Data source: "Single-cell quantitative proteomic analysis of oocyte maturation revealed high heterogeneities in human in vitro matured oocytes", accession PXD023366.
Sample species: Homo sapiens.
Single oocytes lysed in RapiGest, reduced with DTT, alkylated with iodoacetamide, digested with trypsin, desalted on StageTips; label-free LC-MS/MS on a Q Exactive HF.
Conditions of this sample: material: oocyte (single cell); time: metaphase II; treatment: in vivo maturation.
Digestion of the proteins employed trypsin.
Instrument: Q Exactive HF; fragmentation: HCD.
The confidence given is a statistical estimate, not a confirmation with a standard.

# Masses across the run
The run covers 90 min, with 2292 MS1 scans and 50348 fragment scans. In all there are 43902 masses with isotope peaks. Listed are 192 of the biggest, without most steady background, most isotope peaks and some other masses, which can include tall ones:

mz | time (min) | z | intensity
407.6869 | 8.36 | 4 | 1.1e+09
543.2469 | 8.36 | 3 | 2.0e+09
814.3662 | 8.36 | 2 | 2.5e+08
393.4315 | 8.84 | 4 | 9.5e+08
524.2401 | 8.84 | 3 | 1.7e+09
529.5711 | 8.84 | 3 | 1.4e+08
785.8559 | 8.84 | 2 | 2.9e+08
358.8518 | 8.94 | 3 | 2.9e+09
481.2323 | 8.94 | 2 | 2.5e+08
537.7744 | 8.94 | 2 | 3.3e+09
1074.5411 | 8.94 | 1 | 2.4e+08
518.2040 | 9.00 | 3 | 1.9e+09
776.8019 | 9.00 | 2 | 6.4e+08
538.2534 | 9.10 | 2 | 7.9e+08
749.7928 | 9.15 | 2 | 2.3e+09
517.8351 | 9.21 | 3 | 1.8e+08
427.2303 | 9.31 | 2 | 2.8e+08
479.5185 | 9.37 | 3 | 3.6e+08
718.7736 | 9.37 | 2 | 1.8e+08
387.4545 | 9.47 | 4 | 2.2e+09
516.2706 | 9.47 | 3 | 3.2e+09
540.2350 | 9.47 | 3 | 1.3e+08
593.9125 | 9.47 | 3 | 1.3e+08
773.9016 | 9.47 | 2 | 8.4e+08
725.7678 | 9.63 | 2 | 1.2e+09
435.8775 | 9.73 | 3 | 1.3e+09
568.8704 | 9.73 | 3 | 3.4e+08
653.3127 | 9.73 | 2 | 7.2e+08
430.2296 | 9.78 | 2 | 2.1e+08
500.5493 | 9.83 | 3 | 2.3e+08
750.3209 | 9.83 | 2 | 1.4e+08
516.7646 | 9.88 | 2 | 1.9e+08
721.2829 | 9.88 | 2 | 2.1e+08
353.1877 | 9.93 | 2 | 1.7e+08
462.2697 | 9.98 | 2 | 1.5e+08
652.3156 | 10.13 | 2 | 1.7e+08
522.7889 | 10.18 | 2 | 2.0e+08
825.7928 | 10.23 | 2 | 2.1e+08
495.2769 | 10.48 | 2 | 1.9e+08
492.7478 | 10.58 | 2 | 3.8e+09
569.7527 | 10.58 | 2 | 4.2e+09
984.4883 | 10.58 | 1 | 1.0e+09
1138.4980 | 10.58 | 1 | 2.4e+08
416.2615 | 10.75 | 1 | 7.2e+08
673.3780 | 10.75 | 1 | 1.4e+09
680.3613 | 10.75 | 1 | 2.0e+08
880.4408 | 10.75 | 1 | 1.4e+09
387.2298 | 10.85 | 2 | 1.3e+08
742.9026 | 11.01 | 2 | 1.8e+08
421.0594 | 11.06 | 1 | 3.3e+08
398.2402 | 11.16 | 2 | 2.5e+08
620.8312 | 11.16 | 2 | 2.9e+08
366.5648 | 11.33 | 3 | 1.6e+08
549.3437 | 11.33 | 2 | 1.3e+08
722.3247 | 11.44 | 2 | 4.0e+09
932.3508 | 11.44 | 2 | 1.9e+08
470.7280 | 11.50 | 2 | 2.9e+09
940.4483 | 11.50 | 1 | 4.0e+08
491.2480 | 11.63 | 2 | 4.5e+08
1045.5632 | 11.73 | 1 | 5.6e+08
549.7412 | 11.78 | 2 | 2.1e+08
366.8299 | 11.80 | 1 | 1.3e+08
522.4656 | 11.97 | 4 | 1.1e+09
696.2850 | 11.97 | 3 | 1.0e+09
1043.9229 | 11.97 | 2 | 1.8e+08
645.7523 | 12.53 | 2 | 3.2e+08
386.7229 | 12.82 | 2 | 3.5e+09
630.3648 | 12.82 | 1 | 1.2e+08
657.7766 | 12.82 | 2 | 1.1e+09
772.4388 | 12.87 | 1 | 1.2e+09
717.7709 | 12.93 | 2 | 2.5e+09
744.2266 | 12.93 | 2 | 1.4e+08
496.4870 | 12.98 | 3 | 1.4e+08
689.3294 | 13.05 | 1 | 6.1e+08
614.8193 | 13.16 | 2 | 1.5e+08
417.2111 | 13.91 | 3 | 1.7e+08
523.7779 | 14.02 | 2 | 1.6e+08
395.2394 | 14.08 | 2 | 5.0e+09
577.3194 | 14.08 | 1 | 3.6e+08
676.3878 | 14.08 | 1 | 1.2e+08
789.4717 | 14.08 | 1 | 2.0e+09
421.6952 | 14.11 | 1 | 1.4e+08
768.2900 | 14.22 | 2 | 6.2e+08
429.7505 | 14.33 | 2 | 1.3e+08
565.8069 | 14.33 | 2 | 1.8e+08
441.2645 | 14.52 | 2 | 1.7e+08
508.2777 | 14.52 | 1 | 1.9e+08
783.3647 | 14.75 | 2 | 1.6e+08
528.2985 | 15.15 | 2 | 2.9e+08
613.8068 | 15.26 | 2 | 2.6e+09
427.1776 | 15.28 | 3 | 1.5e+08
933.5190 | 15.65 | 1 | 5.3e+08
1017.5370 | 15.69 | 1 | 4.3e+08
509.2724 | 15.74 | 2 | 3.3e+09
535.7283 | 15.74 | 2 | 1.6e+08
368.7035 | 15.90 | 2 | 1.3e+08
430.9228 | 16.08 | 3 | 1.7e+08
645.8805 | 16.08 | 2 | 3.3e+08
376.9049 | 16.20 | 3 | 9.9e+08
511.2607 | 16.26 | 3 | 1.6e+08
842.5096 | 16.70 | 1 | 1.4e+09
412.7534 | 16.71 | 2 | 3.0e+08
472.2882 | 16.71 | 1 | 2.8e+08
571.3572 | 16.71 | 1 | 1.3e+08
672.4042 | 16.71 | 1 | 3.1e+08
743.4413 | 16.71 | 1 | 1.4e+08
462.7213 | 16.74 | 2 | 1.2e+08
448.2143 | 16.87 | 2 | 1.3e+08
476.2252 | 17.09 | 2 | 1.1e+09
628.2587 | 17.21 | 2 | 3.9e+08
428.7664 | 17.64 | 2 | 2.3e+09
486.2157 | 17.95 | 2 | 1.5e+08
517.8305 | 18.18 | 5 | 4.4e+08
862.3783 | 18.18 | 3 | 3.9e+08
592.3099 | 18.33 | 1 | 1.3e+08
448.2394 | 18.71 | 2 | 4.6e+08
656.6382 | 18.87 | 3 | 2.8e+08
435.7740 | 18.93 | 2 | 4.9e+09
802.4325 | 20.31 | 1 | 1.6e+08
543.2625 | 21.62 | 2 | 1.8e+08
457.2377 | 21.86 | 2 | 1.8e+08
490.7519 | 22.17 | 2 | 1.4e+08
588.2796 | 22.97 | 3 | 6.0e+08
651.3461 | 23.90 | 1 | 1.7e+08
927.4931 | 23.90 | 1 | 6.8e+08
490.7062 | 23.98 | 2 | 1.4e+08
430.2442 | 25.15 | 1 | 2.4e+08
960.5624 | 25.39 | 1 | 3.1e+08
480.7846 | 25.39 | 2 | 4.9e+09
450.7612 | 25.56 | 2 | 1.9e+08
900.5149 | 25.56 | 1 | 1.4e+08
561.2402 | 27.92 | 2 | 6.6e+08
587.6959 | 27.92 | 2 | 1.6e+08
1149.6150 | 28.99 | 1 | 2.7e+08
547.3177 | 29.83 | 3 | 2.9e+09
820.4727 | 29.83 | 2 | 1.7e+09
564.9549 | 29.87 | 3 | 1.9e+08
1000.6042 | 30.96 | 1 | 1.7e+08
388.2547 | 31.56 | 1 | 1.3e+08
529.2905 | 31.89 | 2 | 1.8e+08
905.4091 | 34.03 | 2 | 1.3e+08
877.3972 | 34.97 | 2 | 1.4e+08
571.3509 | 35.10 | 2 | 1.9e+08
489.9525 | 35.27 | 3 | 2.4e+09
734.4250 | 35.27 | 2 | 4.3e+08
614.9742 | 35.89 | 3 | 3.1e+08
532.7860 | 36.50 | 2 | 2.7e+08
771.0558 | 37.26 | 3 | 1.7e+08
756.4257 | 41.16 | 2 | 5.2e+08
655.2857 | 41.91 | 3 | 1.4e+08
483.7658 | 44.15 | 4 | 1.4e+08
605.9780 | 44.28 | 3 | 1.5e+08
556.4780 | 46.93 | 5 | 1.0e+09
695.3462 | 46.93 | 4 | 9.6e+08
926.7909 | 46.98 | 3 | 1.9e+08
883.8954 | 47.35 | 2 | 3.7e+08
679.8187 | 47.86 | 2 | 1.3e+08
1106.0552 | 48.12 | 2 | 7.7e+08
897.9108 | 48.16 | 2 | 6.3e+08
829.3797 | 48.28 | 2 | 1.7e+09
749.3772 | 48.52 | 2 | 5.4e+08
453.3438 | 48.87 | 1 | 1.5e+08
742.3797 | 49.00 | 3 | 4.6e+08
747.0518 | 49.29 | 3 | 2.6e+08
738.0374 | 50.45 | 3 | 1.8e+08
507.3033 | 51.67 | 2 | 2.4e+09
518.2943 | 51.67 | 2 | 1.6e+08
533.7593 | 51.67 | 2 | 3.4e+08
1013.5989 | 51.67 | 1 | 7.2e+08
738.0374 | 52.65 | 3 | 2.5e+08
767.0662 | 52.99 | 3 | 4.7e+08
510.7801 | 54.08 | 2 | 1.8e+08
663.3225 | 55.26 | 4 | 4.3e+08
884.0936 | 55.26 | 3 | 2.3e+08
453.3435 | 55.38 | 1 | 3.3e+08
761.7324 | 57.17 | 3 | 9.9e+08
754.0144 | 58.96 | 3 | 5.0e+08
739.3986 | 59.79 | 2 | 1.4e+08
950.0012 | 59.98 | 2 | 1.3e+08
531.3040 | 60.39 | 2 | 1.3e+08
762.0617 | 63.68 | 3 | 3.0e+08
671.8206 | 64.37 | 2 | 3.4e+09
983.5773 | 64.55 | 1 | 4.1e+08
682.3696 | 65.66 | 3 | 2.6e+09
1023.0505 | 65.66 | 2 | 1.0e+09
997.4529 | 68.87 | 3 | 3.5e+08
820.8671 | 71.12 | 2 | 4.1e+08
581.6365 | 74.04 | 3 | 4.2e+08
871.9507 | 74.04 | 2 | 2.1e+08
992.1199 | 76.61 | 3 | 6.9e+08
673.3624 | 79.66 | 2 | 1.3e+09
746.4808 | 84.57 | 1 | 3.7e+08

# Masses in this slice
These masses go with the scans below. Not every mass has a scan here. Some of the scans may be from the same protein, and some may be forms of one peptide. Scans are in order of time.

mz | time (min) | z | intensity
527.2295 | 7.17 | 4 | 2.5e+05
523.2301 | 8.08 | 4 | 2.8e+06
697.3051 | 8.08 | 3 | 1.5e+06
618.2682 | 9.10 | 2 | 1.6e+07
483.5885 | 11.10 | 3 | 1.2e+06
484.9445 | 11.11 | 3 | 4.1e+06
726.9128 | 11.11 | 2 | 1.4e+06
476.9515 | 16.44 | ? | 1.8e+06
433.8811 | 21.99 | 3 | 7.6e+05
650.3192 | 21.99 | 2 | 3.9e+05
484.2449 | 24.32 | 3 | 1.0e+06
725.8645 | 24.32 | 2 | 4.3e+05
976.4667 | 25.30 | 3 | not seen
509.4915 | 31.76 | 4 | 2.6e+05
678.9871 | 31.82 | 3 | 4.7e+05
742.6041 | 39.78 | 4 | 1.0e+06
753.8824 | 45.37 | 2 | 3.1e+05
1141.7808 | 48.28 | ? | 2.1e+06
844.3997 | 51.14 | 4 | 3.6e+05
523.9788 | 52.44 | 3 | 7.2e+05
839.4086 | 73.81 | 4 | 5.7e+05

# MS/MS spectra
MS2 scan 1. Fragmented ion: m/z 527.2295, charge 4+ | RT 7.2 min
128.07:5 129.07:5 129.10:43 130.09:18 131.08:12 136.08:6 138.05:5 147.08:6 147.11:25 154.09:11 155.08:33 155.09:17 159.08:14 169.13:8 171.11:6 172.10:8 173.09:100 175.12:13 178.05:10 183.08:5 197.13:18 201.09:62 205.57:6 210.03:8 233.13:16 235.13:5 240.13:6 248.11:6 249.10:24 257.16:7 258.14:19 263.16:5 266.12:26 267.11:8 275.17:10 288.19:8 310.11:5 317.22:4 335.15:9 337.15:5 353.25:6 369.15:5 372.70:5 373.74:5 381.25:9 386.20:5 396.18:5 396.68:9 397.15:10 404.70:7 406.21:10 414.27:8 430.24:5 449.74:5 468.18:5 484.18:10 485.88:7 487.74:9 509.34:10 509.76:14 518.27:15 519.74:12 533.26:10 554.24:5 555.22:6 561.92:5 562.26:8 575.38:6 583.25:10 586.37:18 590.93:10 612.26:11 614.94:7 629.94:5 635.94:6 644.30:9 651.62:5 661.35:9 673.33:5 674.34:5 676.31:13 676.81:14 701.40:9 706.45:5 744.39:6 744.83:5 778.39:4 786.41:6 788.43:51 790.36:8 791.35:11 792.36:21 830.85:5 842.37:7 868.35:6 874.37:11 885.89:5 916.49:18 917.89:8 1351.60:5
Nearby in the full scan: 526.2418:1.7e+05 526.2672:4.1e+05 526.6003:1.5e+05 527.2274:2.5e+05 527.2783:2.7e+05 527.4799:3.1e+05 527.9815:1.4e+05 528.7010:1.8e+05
Matched peaks:
147.11: y1
275.17: y2
533.26: y4
661.35: y5
404.70: y6 2+
519.74: y8 2+
1351.60: y11
676.31: y11 2+
744.83: y12 2+
830.85: y14 2+
554.24: y14 3+
874.37: y15 2+
583.25: y15 3+
917.89: y16 2+
612.26: y16 3+
635.94: y17 3+
201.09: b2
129.10: y1-H2O
130.09: y1-NH3
257.16: y2-H2O
258.14: y2-NH3
386.20: y3-H2O
744.39: y6-CH4SO
791.35: y6-NH3
372.70: y6-CH4SO 2+
396.18: y6-NH3 2+
487.74: y8-CH4SO 2+
644.30: y11-CH4SO 2+
842.37: y15-CH4SO 2+
885.89: y16-CH4SO 2+
183.08: b2-H2O
173.09: a2
310.11: int GDH
397.15: int SGDH
676.81: y11 2+ isotope
Rank 1: AEASSGDHPTDTEM(ox)KEEQK
Estimated confidence: 0.99

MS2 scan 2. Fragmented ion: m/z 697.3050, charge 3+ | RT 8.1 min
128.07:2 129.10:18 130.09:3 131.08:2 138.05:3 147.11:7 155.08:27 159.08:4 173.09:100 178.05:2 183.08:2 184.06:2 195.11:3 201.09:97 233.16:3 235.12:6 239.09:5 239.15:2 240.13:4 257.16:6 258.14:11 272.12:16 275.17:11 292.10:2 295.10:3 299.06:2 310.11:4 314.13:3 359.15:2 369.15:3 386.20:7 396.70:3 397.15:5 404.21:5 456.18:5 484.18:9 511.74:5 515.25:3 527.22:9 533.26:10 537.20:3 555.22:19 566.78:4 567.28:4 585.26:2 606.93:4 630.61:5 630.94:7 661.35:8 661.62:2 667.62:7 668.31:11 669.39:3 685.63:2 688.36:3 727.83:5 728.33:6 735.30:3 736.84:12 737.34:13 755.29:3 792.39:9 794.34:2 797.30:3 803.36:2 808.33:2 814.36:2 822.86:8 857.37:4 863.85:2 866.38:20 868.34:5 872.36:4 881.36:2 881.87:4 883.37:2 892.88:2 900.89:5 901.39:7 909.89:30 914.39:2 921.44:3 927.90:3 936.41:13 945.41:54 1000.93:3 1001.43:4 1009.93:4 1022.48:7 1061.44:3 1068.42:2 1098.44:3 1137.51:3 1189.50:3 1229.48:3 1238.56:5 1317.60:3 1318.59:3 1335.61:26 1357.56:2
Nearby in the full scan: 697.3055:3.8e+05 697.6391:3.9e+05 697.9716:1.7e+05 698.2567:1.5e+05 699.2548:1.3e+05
Against scan 1, this peptide measures about 16.00 Da lighter. Recurring here: that scan's b2, y1, y2, y4 and y5. Moved by the same mass, divided by the ion's charge: scan 1's y6 2+ to 396.70, y8 2+ to 511.74, y11 to 1335.61, y11 2+ to 668.31, y12 2+ to 736.84.
Matched peaks:
147.11: y1
275.17: y2
404.21: y3
533.26: y4
661.35: y5
792.39: y6
396.70: y6 2+
921.44: y7
1022.48: y8
511.74: y8 2+
1137.51: y9
1238.56: y10
1335.61: y11
668.31: y11 2+
736.84: y12 2+
822.86: y14 2+
866.38: y15 2+
909.89: y16 2+
606.93: y16 3+
945.41: y17 2+
630.61: y17 3+
1009.93: y18 2+
201.09: b2
272.12: b3
359.15: b4
755.29: b8
1068.42: b11
129.10: y1-H2O
130.09: y1-NH3
257.16: y2-H2O
258.14: y2-NH3
386.20: y3-H2O
515.25: y4-H2O
1317.60: y11-H2O
1318.59: y11-NH3
727.83: y12-H2O 2+
814.36: y14-NH3 2+
857.37: y15-H2O 2+
900.89: y16-H2O 2+
901.39: y16-NH3 2+
936.41: y17-H2O 2+
1000.93: y18-H2O 2+
1001.43: y18-NH3 2+
183.08: b2-H2O
173.09: a2
131.08: int AS-CO
159.08: int AS
235.12: int HP
310.11: int GDH
314.13: int PTD
397.15: int SGDH
630.94: y17 3+ isotope
728.33: y12-H2O 2+ isotope
737.34: y12 2+ isotope
Rank 1: AEASSGDHPTDTEMKEEQK
Estimated confidence: 0.99

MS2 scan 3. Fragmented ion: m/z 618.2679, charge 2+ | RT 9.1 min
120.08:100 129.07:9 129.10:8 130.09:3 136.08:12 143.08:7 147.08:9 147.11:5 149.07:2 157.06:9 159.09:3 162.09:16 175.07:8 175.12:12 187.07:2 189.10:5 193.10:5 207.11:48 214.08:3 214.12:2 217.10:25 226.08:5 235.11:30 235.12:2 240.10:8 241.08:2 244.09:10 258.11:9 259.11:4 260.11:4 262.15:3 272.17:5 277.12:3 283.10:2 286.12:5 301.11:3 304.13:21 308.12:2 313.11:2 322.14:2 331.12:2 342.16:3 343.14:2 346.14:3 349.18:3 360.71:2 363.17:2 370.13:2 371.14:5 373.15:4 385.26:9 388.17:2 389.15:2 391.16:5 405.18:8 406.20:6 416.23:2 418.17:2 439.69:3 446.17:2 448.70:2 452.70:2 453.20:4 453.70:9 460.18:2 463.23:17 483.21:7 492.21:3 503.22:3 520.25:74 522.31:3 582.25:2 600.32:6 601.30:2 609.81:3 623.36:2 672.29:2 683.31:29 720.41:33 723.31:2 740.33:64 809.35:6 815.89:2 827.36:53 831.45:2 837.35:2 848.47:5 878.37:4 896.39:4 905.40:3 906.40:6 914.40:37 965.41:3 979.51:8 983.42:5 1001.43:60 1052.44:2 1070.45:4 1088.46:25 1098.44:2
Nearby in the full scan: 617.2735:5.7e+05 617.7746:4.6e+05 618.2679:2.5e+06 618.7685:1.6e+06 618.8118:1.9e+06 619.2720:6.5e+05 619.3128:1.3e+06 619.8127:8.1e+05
Matched peaks:
175.12: y1
262.15: y2
349.18: y3
406.20: y4
463.23: y5
520.25: y6
683.31: y7
342.16: y7 2+
740.33: y8
827.36: y9
914.40: y10
1001.43: y11
1088.46: y12
235.11: b2
322.14: b3
503.22: y6-NH3
723.31: y8-NH3
809.35: y9-H2O
405.18: y9-H2O 2+
896.39: y10-H2O
448.70: y10-H2O 2+
983.42: y11-H2O
492.21: y11-H2O 2+
1070.45: y12-H2O
217.10: b2-H2O
304.13: b3-H2O
391.16: b4-H2O
207.11: a2
147.08: int SS-CO
157.06: int SS-H2O
175.07: int SS
308.12: int SGY
120.08: imm(F)
136.08: imm(Y)
Rank 1: FSSSSGYGGGSSR
Estimated confidence: 0.99

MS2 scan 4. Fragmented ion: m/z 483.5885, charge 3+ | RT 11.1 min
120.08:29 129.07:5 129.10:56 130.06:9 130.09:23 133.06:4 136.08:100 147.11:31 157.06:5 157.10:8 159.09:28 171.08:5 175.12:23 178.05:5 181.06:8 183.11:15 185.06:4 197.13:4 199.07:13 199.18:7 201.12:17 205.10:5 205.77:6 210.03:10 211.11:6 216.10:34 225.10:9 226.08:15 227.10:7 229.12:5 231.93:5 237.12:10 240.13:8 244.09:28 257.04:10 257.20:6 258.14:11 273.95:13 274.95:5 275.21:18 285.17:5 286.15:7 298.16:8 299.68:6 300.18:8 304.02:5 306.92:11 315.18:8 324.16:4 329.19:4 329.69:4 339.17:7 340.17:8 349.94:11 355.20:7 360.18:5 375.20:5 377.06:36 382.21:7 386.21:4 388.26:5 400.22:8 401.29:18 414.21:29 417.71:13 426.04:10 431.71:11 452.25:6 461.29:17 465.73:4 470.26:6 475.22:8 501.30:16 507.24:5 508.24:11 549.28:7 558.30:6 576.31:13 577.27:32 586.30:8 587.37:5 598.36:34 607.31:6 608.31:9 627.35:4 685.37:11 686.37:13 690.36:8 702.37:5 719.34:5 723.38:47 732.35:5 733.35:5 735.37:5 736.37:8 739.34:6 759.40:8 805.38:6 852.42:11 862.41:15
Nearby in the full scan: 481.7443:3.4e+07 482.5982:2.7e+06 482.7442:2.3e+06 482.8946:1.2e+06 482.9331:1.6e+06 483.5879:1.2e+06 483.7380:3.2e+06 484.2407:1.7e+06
Matched peaks:
147.11: y1
388.26: y3
759.40: y6
285.17: b2
414.21: b3
577.27: b4
690.36: b5
805.38: b6
129.10: y1-H2O
130.09: y1-NH3
258.14: y2-NH3
627.35: y5-NH3
386.21: a3
549.28: a4
136.08: imm(Y)
Rank 1: RQEYLDQQLQK
Estimated confidence: 0.99
Probably co-isolated: NEFDWKK (2+, m/z 483.74): b2 244.09, y2 275.21, y3 461.29, y4 576.31, y5 723.38, y6 852.42

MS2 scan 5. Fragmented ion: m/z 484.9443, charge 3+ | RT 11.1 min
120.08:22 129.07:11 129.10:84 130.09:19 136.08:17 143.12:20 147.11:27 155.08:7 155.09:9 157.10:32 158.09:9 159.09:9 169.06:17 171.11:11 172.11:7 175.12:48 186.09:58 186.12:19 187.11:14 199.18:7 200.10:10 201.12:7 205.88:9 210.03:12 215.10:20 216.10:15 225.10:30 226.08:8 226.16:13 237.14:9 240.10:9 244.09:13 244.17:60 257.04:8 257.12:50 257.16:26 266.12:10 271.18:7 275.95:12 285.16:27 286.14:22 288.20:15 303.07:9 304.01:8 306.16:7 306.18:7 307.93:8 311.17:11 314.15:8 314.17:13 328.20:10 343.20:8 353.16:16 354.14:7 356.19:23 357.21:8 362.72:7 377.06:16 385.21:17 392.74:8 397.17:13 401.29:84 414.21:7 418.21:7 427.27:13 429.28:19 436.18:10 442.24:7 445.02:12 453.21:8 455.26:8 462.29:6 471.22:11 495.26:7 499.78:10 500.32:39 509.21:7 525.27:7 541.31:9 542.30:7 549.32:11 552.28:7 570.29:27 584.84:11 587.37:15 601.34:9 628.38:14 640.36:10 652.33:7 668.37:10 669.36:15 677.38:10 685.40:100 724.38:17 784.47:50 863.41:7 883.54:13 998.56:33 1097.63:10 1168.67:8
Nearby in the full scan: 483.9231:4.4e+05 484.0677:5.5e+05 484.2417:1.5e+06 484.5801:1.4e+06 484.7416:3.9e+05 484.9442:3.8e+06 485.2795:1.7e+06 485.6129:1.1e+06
Matched peaks:
147.11: y1
244.17: y2
429.28: y4
500.32: y5
628.38: y6
685.40: y7
343.20: y7 2+
784.47: y8
392.74: y8 2+
883.54: y9
998.56: y10
499.78: y10 2+
1097.63: y11
549.32: y11 2+
1168.67: y12
584.84: y12 2+
677.38: y14 2+
157.10: b2
285.16: b3
356.19: b4
455.26: b5
570.29: b6
669.36: b7
130.09: y1-NH3
226.16: y2-H2O
306.18: y6-NH3 2+
668.37: y7-NH3
552.28: b6-H2O
652.33: b7-NH3
129.10: a2
257.16: a3
328.20: a4
427.27: a5
542.30: a6
129.07: int AG
143.12: int AV-CO
158.09: int GQ-CO
171.11: int AV
172.11: int QA-CO
186.09: int GQ
186.12: int GK
187.11: int VD-CO
200.10: int QA
215.10: int VD
257.12: int GQA
286.14: int AVD
314.15: int GQAG
314.17: int VDV
385.21: int AVDV
Rank 1: VGQAVDVVGQAGKPK
Estimated confidence: 0.99

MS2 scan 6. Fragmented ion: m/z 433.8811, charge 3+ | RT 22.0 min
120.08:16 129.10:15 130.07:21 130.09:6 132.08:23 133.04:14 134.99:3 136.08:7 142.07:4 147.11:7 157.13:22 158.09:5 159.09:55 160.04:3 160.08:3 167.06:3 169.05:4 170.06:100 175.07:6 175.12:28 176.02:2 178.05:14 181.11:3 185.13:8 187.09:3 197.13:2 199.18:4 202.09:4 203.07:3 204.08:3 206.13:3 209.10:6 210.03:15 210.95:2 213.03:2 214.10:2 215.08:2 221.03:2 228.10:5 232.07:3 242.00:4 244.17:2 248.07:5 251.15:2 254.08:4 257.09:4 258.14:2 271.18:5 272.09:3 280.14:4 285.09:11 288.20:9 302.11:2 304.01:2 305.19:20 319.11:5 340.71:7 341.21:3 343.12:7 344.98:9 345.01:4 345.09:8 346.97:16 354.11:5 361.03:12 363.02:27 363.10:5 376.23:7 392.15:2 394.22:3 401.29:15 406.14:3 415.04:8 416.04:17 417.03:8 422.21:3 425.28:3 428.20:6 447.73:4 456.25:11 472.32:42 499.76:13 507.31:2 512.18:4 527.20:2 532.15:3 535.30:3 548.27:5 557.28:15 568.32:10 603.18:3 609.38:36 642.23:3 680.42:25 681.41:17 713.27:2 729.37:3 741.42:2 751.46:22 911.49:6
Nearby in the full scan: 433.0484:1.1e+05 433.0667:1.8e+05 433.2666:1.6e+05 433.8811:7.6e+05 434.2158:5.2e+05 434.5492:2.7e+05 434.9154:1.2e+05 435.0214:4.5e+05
Matched peaks:
175.12: y1
288.20: y2
401.29: y3
472.32: y4
609.38: y5
305.19: y5 2+
680.42: y6
340.71: y6 2+
751.46: y7
376.23: y7 2+
911.49: y8
456.25: y8 2+
499.76: y9 2+
557.28: y10 2+
302.11: b2
158.09: y1-NH3
271.18: y2-NH3
447.73: y8-NH3 2+
548.27: y10-H2O 2+
428.20: precursor-NH3 3+
280.14: int AAH
319.11: int SC(cam)A
345.09: int DSC(cam)-H2O
363.10: int DSC(cam)
133.04: imm(C(cam))
159.09: imm(W)
Rank 1: WDSC(cam)AAHAILR
Estimated confidence: 0.99

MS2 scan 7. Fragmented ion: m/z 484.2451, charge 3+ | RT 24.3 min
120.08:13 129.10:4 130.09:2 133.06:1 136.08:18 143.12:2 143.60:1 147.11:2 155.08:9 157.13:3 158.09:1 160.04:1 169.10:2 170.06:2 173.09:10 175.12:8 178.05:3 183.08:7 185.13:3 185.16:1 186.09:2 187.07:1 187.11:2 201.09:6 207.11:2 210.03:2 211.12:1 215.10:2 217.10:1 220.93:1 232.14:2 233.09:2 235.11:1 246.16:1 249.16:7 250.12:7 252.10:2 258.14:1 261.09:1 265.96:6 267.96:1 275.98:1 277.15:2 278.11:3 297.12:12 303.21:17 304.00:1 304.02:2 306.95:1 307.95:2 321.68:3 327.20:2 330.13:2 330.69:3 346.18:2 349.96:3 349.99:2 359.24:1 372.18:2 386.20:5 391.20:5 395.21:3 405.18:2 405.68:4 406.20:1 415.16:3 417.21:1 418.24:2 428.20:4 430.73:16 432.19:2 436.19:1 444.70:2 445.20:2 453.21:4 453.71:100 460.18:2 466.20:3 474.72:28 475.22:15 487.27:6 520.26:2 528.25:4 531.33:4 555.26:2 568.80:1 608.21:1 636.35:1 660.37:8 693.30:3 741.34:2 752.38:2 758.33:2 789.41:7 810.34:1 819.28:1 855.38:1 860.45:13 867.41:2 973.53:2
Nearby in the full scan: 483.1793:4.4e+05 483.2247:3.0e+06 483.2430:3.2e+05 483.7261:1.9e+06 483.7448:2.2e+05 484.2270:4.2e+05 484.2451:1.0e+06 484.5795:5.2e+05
Matched peaks:
175.12: y1
303.21: y2
418.24: y3
531.33: y4
660.37: y5
330.69: y5 2+
789.41: y6
395.21: y6 2+
860.45: y7
430.73: y7 2+
973.53: y8
487.27: y8 2+
568.80: y9 2+
201.09: b2
158.09: y1-NH3
143.60: y2-NH3 2+
321.68: y5-H2O 2+
386.20: y6-H2O 2+
183.08: b2-H2O
297.12: b3-H2O
460.18: b4-H2O
173.09: a2
330.13: int AEE
372.18: int EEL
391.20: int NYI
136.08: imm(Y)
Rank 1: EANYIAEELDKR
Estimated confidence: 0.99

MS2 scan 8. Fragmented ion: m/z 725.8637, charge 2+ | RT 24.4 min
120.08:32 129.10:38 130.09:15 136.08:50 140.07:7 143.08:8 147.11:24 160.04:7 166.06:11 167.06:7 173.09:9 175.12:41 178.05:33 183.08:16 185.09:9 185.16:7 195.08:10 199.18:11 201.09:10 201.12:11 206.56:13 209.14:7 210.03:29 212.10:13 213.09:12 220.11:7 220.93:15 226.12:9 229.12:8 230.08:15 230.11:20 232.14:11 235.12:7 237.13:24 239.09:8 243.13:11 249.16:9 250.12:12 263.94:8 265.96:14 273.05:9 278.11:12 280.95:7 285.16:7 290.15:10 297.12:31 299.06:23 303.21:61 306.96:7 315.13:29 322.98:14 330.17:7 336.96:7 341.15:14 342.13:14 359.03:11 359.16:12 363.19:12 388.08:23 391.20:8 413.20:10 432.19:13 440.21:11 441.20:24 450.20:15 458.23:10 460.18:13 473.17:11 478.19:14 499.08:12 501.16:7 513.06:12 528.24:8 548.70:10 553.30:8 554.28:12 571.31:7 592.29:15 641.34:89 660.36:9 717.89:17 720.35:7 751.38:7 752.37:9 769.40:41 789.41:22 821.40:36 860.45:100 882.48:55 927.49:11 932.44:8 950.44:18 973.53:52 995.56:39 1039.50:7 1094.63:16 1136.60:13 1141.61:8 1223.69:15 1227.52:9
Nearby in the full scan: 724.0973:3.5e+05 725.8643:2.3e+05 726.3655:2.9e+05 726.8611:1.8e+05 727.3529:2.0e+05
The same neutral mass as scan 7, at another charge and at about the same time. The peaks in common include scan 7's b2, y1, y2, y5, y6, y7 and y8.
Matched peaks:
175.12: y1
303.21: y2
660.36: y5
789.41: y6
860.45: y7
973.53: y8
1136.60: y9
201.09: b2
315.13: b3
478.19: b4
183.08: b2-H2O
297.12: b3-H2O
460.18: b4-H2O
173.09: a2
450.20: a4
391.20: int NYI
136.08: imm(Y)
Rank 1: EANYIAEELDKR
Estimated confidence: 0.99

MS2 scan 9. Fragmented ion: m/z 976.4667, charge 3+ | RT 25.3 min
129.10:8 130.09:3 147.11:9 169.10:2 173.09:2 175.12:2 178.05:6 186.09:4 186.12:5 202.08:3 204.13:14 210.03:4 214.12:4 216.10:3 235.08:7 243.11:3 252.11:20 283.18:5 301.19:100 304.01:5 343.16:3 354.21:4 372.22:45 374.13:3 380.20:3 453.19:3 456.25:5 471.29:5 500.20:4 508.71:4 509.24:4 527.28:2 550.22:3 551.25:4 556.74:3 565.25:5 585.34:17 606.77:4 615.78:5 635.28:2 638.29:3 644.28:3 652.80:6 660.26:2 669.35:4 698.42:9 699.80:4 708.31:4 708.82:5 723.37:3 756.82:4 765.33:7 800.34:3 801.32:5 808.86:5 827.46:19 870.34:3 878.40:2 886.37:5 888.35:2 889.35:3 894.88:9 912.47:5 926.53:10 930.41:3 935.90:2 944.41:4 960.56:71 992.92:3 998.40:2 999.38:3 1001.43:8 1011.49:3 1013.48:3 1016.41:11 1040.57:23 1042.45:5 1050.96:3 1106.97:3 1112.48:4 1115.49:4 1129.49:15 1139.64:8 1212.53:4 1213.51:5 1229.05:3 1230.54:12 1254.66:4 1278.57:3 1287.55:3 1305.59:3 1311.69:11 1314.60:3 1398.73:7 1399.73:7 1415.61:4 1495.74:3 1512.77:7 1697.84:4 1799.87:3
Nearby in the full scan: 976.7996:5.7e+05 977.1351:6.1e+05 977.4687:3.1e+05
Matched peaks:
147.11: y1
204.13: y2
301.19: y3
372.22: y4
471.29: y5
585.34: y6
698.42: y7
827.46: y8
926.53: y9
1040.57: y10
1139.64: y11
1254.66: y12
1311.69: y13
1398.73: y14
1512.77: y15
1697.84: y17
252.11: b2
380.20: b3
509.24: b4
638.29: b5
801.32: b6
888.35: b7
1016.41: b8
508.71: b8 2+
1129.49: b9
565.25: b9 2+
1230.54: b10
615.78: b10 2+
1287.55: b11
644.28: b11 2+
1415.61: b12
708.31: b12 2+
765.33: b13 2+
808.86: b14 2+
894.88: b16 2+
944.41: b17 2+
1001.43: b18 2+
1050.96: b19 2+
1115.49: b20 2+
1229.05: b22 2+
129.10: y1-H2O
130.09: y1-NH3
186.12: y2-H2O
283.18: y3-H2O
354.21: y4-H2O
1495.74: y15-NH3
235.08: b2-NH3
870.34: b7-H2O
998.40: b8-H2O
999.38: b8-NH3
500.20: b8-NH3 2+
1112.48: b9-NH3
556.74: b9-NH3 2+
1212.53: b10-H2O
1213.51: b10-NH3
606.77: b10-H2O 2+
635.28: b11-H2O 2+
699.80: b12-NH3 2+
756.82: b13-NH3 2+
800.34: b14-NH3 2+
886.37: b16-NH3 2+
935.90: b17-NH3 2+
992.92: b18-NH3 2+
1042.45: b19-NH3 2+
1106.97: b20-NH3 2+
1305.59: b24-NH3 2+
169.10: int AP
186.09: int GQ
202.08: int NS
214.12: int VN
216.10: int SQ
243.11: int QN
343.16: int NVE
374.13: int NSGD
456.25: int NVEI
708.82: b12 2+ isotope
1399.73: y14 isotope
Rank 1: NHKEEM(diox)SQLTGQNSGDVNVEINVAPGK
Estimated confidence: 0.90

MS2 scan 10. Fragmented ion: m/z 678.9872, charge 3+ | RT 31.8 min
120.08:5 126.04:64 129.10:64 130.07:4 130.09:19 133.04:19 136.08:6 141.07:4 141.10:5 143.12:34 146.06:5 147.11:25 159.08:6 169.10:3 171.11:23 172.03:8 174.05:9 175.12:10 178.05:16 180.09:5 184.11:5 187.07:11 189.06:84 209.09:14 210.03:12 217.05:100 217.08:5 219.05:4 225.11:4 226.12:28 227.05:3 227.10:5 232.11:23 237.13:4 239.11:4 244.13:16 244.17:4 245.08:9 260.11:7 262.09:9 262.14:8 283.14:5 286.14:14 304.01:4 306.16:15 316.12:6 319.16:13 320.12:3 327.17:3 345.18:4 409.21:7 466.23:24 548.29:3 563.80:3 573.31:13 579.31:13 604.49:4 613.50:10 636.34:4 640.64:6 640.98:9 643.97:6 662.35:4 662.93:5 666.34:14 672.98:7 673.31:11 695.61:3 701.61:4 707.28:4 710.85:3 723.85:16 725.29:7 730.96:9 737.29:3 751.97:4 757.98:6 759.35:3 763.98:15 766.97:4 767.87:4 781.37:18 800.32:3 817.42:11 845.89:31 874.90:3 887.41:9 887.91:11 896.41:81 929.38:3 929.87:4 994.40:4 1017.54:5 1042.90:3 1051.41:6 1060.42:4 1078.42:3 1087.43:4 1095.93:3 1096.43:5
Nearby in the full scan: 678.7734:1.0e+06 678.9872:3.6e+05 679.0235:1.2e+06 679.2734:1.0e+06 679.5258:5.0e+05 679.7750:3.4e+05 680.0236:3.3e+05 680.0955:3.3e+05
Matched peaks:
175.12: y1
306.16: y2
548.29: y4
573.31: y9 2+
666.34: y11 2+
723.85: y12 2+
781.37: y13 2+
845.89: y14 2+
896.41: y15 2+
640.64: y16 3+
244.13: b2
345.18: b3
887.41: y15-H2O 2+
226.12: b2-H2O
227.10: b2-NH3
327.17: b3-H2O
672.98: precursor-H2O 3+
673.31: precursor-NH3 3+
640.98: y16 3+ isotope
887.91: y15-H2O 2+ isotope
Rank 1: DKTEDDADREAQLLEMR
Estimated confidence: 0.99

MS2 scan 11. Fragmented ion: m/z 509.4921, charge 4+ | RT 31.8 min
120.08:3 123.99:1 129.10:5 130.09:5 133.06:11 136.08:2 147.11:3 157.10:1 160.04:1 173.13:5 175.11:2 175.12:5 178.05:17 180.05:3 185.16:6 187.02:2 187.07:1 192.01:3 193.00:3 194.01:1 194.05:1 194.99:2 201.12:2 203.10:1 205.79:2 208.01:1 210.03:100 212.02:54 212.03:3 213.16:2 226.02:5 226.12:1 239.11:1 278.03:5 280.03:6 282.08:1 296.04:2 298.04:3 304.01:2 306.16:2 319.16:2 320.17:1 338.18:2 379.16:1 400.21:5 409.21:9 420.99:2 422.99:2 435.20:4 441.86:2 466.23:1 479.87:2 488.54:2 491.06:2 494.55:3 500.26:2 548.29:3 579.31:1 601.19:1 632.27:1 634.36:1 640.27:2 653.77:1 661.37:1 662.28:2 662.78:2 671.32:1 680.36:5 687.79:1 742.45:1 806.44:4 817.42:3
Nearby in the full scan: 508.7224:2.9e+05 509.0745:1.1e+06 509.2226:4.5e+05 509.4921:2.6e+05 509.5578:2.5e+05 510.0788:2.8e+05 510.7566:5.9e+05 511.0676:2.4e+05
Same neutral mass as scan 10, at another charge and at about the same time. Shared peaks include that scan's y1, y2 and y4.
Matched peaks:
175.12: y1
306.16: y2
435.20: y3
548.29: y4
661.37: y5
687.79: b12 2+
226.12: b2-H2O
Rank 1: DKTEDDADREAQLLEMR
Estimated confidence: 0.90

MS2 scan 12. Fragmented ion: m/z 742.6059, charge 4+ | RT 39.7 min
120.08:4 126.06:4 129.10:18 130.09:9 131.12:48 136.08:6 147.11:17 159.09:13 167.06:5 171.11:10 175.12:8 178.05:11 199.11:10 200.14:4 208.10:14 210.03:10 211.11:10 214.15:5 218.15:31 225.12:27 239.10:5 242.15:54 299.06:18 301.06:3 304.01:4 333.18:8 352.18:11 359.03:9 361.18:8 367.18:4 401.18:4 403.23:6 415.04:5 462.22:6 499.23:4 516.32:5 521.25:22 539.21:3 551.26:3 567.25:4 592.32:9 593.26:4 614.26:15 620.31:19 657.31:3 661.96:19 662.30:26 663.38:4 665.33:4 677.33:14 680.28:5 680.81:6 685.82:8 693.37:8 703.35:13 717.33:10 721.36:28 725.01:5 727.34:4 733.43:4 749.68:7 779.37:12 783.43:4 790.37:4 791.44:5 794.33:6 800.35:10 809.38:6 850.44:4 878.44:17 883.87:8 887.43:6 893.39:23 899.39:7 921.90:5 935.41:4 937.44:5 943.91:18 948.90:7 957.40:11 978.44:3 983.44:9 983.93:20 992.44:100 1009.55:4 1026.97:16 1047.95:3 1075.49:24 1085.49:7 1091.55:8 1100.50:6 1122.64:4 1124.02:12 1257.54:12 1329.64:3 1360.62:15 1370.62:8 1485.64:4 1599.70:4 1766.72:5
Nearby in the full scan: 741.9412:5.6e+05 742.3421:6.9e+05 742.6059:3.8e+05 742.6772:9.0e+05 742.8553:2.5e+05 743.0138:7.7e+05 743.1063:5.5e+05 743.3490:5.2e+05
Matched peaks:
175.12: y1
567.25: y4
809.38: y6
937.44: y7
1100.50: y8
1360.62: y10
680.81: y10 2+
921.90: y14 2+
978.44: y15 2+
1026.97: y16 2+
1075.49: y17 2+
717.33: y17 3+
1124.02: y18 2+
749.68: y18 3+
521.25: b4
620.31: b5
721.36: b6
361.18: b6 2+
703.35: b6-H2O
352.18: b6-H2O 2+
592.32: a5
693.37: a6
136.08: imm(Y)
Rank 1: RSYNVTPPPIEESHPYYQEIYNDR
Estimated confidence: 0.99

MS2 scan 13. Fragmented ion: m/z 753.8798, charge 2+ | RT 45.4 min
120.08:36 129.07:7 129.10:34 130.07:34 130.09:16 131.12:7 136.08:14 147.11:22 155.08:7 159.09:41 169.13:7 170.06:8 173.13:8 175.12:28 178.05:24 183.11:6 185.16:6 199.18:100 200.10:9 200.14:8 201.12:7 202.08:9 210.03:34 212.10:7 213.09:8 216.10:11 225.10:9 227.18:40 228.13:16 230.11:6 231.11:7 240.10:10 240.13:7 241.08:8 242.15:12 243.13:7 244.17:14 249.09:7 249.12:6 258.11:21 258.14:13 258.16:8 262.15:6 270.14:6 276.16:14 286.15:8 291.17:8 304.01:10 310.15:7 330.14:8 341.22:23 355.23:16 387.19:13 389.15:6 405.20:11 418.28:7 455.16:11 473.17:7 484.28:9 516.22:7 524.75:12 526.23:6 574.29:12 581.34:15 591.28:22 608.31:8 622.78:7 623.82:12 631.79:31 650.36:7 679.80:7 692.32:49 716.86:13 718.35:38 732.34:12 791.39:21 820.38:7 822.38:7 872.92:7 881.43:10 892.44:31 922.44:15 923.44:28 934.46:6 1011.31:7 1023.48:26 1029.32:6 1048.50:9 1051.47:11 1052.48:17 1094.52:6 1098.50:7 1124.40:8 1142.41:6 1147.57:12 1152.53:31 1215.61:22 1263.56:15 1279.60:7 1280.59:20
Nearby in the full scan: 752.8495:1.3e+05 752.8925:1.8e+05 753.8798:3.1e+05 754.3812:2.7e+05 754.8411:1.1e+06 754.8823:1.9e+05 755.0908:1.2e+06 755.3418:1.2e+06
Matched peaks:
147.11: y1
276.16: y2
405.20: y3
591.28: y4
692.32: y5
791.39: y6
892.44: y7
1023.48: y8
1152.53: y9
1280.59: y10
227.18: b2
355.23: b3
484.28: b4
129.10: y1-H2O
130.09: y1-NH3
258.14: y2-H2O
387.19: y3-H2O
1263.56: y10-NH3
631.79: y10-H2O 2+
199.18: a2
389.15: int QEM
159.09: imm(W)
Rank 1: LIQEMTVTWEEK
Estimated confidence: 0.99

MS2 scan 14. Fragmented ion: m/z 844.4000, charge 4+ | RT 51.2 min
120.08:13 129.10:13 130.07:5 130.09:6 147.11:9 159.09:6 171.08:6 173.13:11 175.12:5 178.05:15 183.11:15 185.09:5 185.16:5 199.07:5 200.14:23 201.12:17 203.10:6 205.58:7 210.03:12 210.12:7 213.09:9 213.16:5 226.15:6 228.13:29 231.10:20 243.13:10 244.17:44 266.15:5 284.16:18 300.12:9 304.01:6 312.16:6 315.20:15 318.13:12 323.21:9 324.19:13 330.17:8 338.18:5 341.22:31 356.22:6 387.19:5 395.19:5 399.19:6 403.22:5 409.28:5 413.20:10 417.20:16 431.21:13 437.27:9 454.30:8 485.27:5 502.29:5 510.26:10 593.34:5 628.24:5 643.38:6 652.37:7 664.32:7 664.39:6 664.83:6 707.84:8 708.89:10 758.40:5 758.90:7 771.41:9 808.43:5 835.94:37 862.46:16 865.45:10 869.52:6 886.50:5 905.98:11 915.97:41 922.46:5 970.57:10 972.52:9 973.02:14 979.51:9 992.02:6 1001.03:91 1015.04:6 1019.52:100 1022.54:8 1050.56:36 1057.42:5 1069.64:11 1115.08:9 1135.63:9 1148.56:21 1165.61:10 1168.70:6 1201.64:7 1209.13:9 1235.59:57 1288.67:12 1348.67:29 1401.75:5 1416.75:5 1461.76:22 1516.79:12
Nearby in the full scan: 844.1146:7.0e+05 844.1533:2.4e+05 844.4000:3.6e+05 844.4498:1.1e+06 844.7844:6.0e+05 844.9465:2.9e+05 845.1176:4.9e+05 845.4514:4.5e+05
Matched peaks:
147.11: y1
1022.54: y9
1135.63: y10
862.46: y16 2+
905.98: y17 2+
979.51: y18 2+
1015.04: y19 2+
1050.56: y20 2+
1115.08: y21 2+
1057.42: b11
129.10: y1-H2O
130.09: y1-NH3
628.24: b13-H2O 2+
120.08: imm(F)
Rank 1: N(deam)GSETHTGNTGSEAAFSPSFSAVISTSEKETIK selected as M+2
Estimated confidence: 0.70
Also possible: NGSETHTGN(deam)TGSEAAFSPSFSAVISTSEKETIK selected as M+2 [0.20]

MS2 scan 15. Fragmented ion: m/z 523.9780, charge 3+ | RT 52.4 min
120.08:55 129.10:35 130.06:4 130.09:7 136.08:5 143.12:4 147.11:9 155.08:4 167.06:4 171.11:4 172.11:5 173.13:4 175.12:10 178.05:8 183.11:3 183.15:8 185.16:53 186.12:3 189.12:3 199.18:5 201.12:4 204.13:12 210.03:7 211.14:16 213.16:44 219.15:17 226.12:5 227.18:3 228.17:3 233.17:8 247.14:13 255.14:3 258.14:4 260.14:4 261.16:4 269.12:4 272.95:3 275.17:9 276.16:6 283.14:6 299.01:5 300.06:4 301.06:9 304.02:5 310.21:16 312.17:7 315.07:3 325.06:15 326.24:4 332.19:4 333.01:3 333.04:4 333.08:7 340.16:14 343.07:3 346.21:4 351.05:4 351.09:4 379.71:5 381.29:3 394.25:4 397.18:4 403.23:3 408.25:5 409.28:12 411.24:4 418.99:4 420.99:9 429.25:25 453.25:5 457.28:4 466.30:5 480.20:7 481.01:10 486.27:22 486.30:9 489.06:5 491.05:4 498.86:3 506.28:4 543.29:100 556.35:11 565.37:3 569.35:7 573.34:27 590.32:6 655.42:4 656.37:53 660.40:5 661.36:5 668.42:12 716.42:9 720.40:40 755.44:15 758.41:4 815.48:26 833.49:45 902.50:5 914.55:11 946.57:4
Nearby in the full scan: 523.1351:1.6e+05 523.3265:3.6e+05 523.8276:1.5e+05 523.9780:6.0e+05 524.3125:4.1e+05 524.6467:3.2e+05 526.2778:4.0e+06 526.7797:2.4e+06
Matched peaks:
147.11: y1
204.13: y2
275.17: y3
332.19: y4
429.25: y5
486.27: y6
543.29: y7
656.37: y8
755.44: y9
902.50: y10
260.14: b2
569.35: b5
668.42: b6
815.48: b7
408.25: b7 2+
914.55: b8
129.10: y1-H2O
130.09: y1-NH3
186.12: y2-H2O
258.14: y3-NH3
226.12: int PGA
269.12: int GGPG
283.14: int GPGA
310.21: int PLV
346.21: int VVF
409.28: int PLVV
556.35: int PLVVF
655.42: int PLVVFV
120.08: imm(F)
Rank 1: MKPLVVFVLGGPGAGK
Estimated confidence: 0.99

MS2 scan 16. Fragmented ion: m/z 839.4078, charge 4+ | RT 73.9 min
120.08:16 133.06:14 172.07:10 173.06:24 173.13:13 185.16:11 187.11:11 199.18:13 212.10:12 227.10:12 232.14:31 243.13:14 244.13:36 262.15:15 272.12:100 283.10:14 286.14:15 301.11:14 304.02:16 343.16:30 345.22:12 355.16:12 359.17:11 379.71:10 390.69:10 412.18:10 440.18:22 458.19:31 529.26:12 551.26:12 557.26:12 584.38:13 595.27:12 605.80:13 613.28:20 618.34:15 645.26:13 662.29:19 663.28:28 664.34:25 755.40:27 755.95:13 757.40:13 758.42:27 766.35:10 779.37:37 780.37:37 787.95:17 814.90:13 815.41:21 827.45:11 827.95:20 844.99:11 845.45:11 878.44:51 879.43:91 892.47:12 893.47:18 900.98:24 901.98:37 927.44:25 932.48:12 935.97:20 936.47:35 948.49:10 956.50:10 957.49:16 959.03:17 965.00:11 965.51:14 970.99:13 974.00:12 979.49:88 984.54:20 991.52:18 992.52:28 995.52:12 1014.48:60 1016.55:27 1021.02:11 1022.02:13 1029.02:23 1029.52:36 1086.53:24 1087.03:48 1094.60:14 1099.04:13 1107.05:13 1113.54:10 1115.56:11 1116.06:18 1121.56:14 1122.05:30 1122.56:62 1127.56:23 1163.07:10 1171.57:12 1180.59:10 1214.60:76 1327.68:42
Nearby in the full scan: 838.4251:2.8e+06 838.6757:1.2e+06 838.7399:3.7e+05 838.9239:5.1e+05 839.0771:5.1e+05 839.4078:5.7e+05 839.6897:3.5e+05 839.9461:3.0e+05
Matched peaks:
927.44: y7
1014.48: y8
551.26: y9 2+
1214.60: y10
878.44: y16 2+
1115.56: y20 2+
440.18: b4
1127.56: b21 2+
1107.05: y20-NH3 2+
1171.57: y21-NH3 2+
412.18: a4
120.08: imm(F)
1116.06: y20 2+ isotope
Rank 1: GTEKWSIVAESKVC(cam)NAVVTGLSSGQEYQFR plus an aluminium ion in place of three protons (+23.958 Da), site not determined
Estimated confidence: 0.30

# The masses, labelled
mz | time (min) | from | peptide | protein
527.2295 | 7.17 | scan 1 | AEASSGDHPTDTEM(ox)KEEQK | FKBP4
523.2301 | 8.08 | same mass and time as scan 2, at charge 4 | AEASSGDHPTDTEMKEEQK | FKBP4
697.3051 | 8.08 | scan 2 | AEASSGDHPTDTEMKEEQK | FKBP4
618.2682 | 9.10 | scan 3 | FSSSSGYGGGSSR | KRT9 (or a close relative), a contaminant
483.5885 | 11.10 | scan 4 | RQEYLDQQLQK | KIF13B
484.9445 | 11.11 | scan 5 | VGQAVDVVGQAGKPK | PSMD2
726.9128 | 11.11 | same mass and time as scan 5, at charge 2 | VGQAVDVVGQAGKPK | PSMD2
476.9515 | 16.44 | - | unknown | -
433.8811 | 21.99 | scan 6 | WDSC(cam)AAHAILR | INPP1
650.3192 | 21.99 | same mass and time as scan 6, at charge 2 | WDSC(cam)AAHAILR | INPP1
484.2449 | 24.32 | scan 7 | EANYIAEELDKR | KIF13B
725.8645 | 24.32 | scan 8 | EANYIAEELDKR | KIF13B
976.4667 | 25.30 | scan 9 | NHKEEM(diox)SQLTGQNSGDVNVEINVAPGK | KRT9 (or a close relative), a contaminant
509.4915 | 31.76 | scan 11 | DKTEDDADREAQLLEMR | KIF13B
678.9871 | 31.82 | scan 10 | DKTEDDADREAQLLEMR | KIF13B
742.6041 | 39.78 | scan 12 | RSYNVTPPPIEESHPYYQEIYNDR | BPGM
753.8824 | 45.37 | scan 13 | LIQEMTVTWEEK | KIF13B
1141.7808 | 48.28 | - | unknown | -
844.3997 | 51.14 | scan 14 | N(deam)GSETHTGNTGSEAAFSPSFSAVISTSEKETIK selected as M+2 (uncertain) | INPP1
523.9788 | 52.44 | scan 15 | MKPLVVFVLGGPGAGK | CMPK1
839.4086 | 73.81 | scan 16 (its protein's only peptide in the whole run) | GTEKWSIVAESKVC(cam)NAVVTGLSSGQEYQFR + an aluminium ion in place of three protons (+23.958 Da) (site open) (only a guess) | TTN, if the peptide is right (rests on one peptide)

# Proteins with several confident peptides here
- Scans 3 and 9: 2 peptides of Keratin, type I cytoskeletal 9 (KRT9, P35527), a common contaminant. These scans cover residues 47-59 and 291-317 of its 623 residues.
- Scans 4, 7, 8, 10, 11 and 13: 4 peptides of Kinesin-like protein KIF13B (KIF13B, Q9NQT8). These scans cover residues 403-414, 699-710, 1102-1112 and 1118-1134 of its 1826 residues.
- Scans 6 and 14: 2 peptides of Inositol polyphosphate 1-phosphatase (INPP1, P49441). These scans cover residues 241-273 and 315-325 of its 399 residues.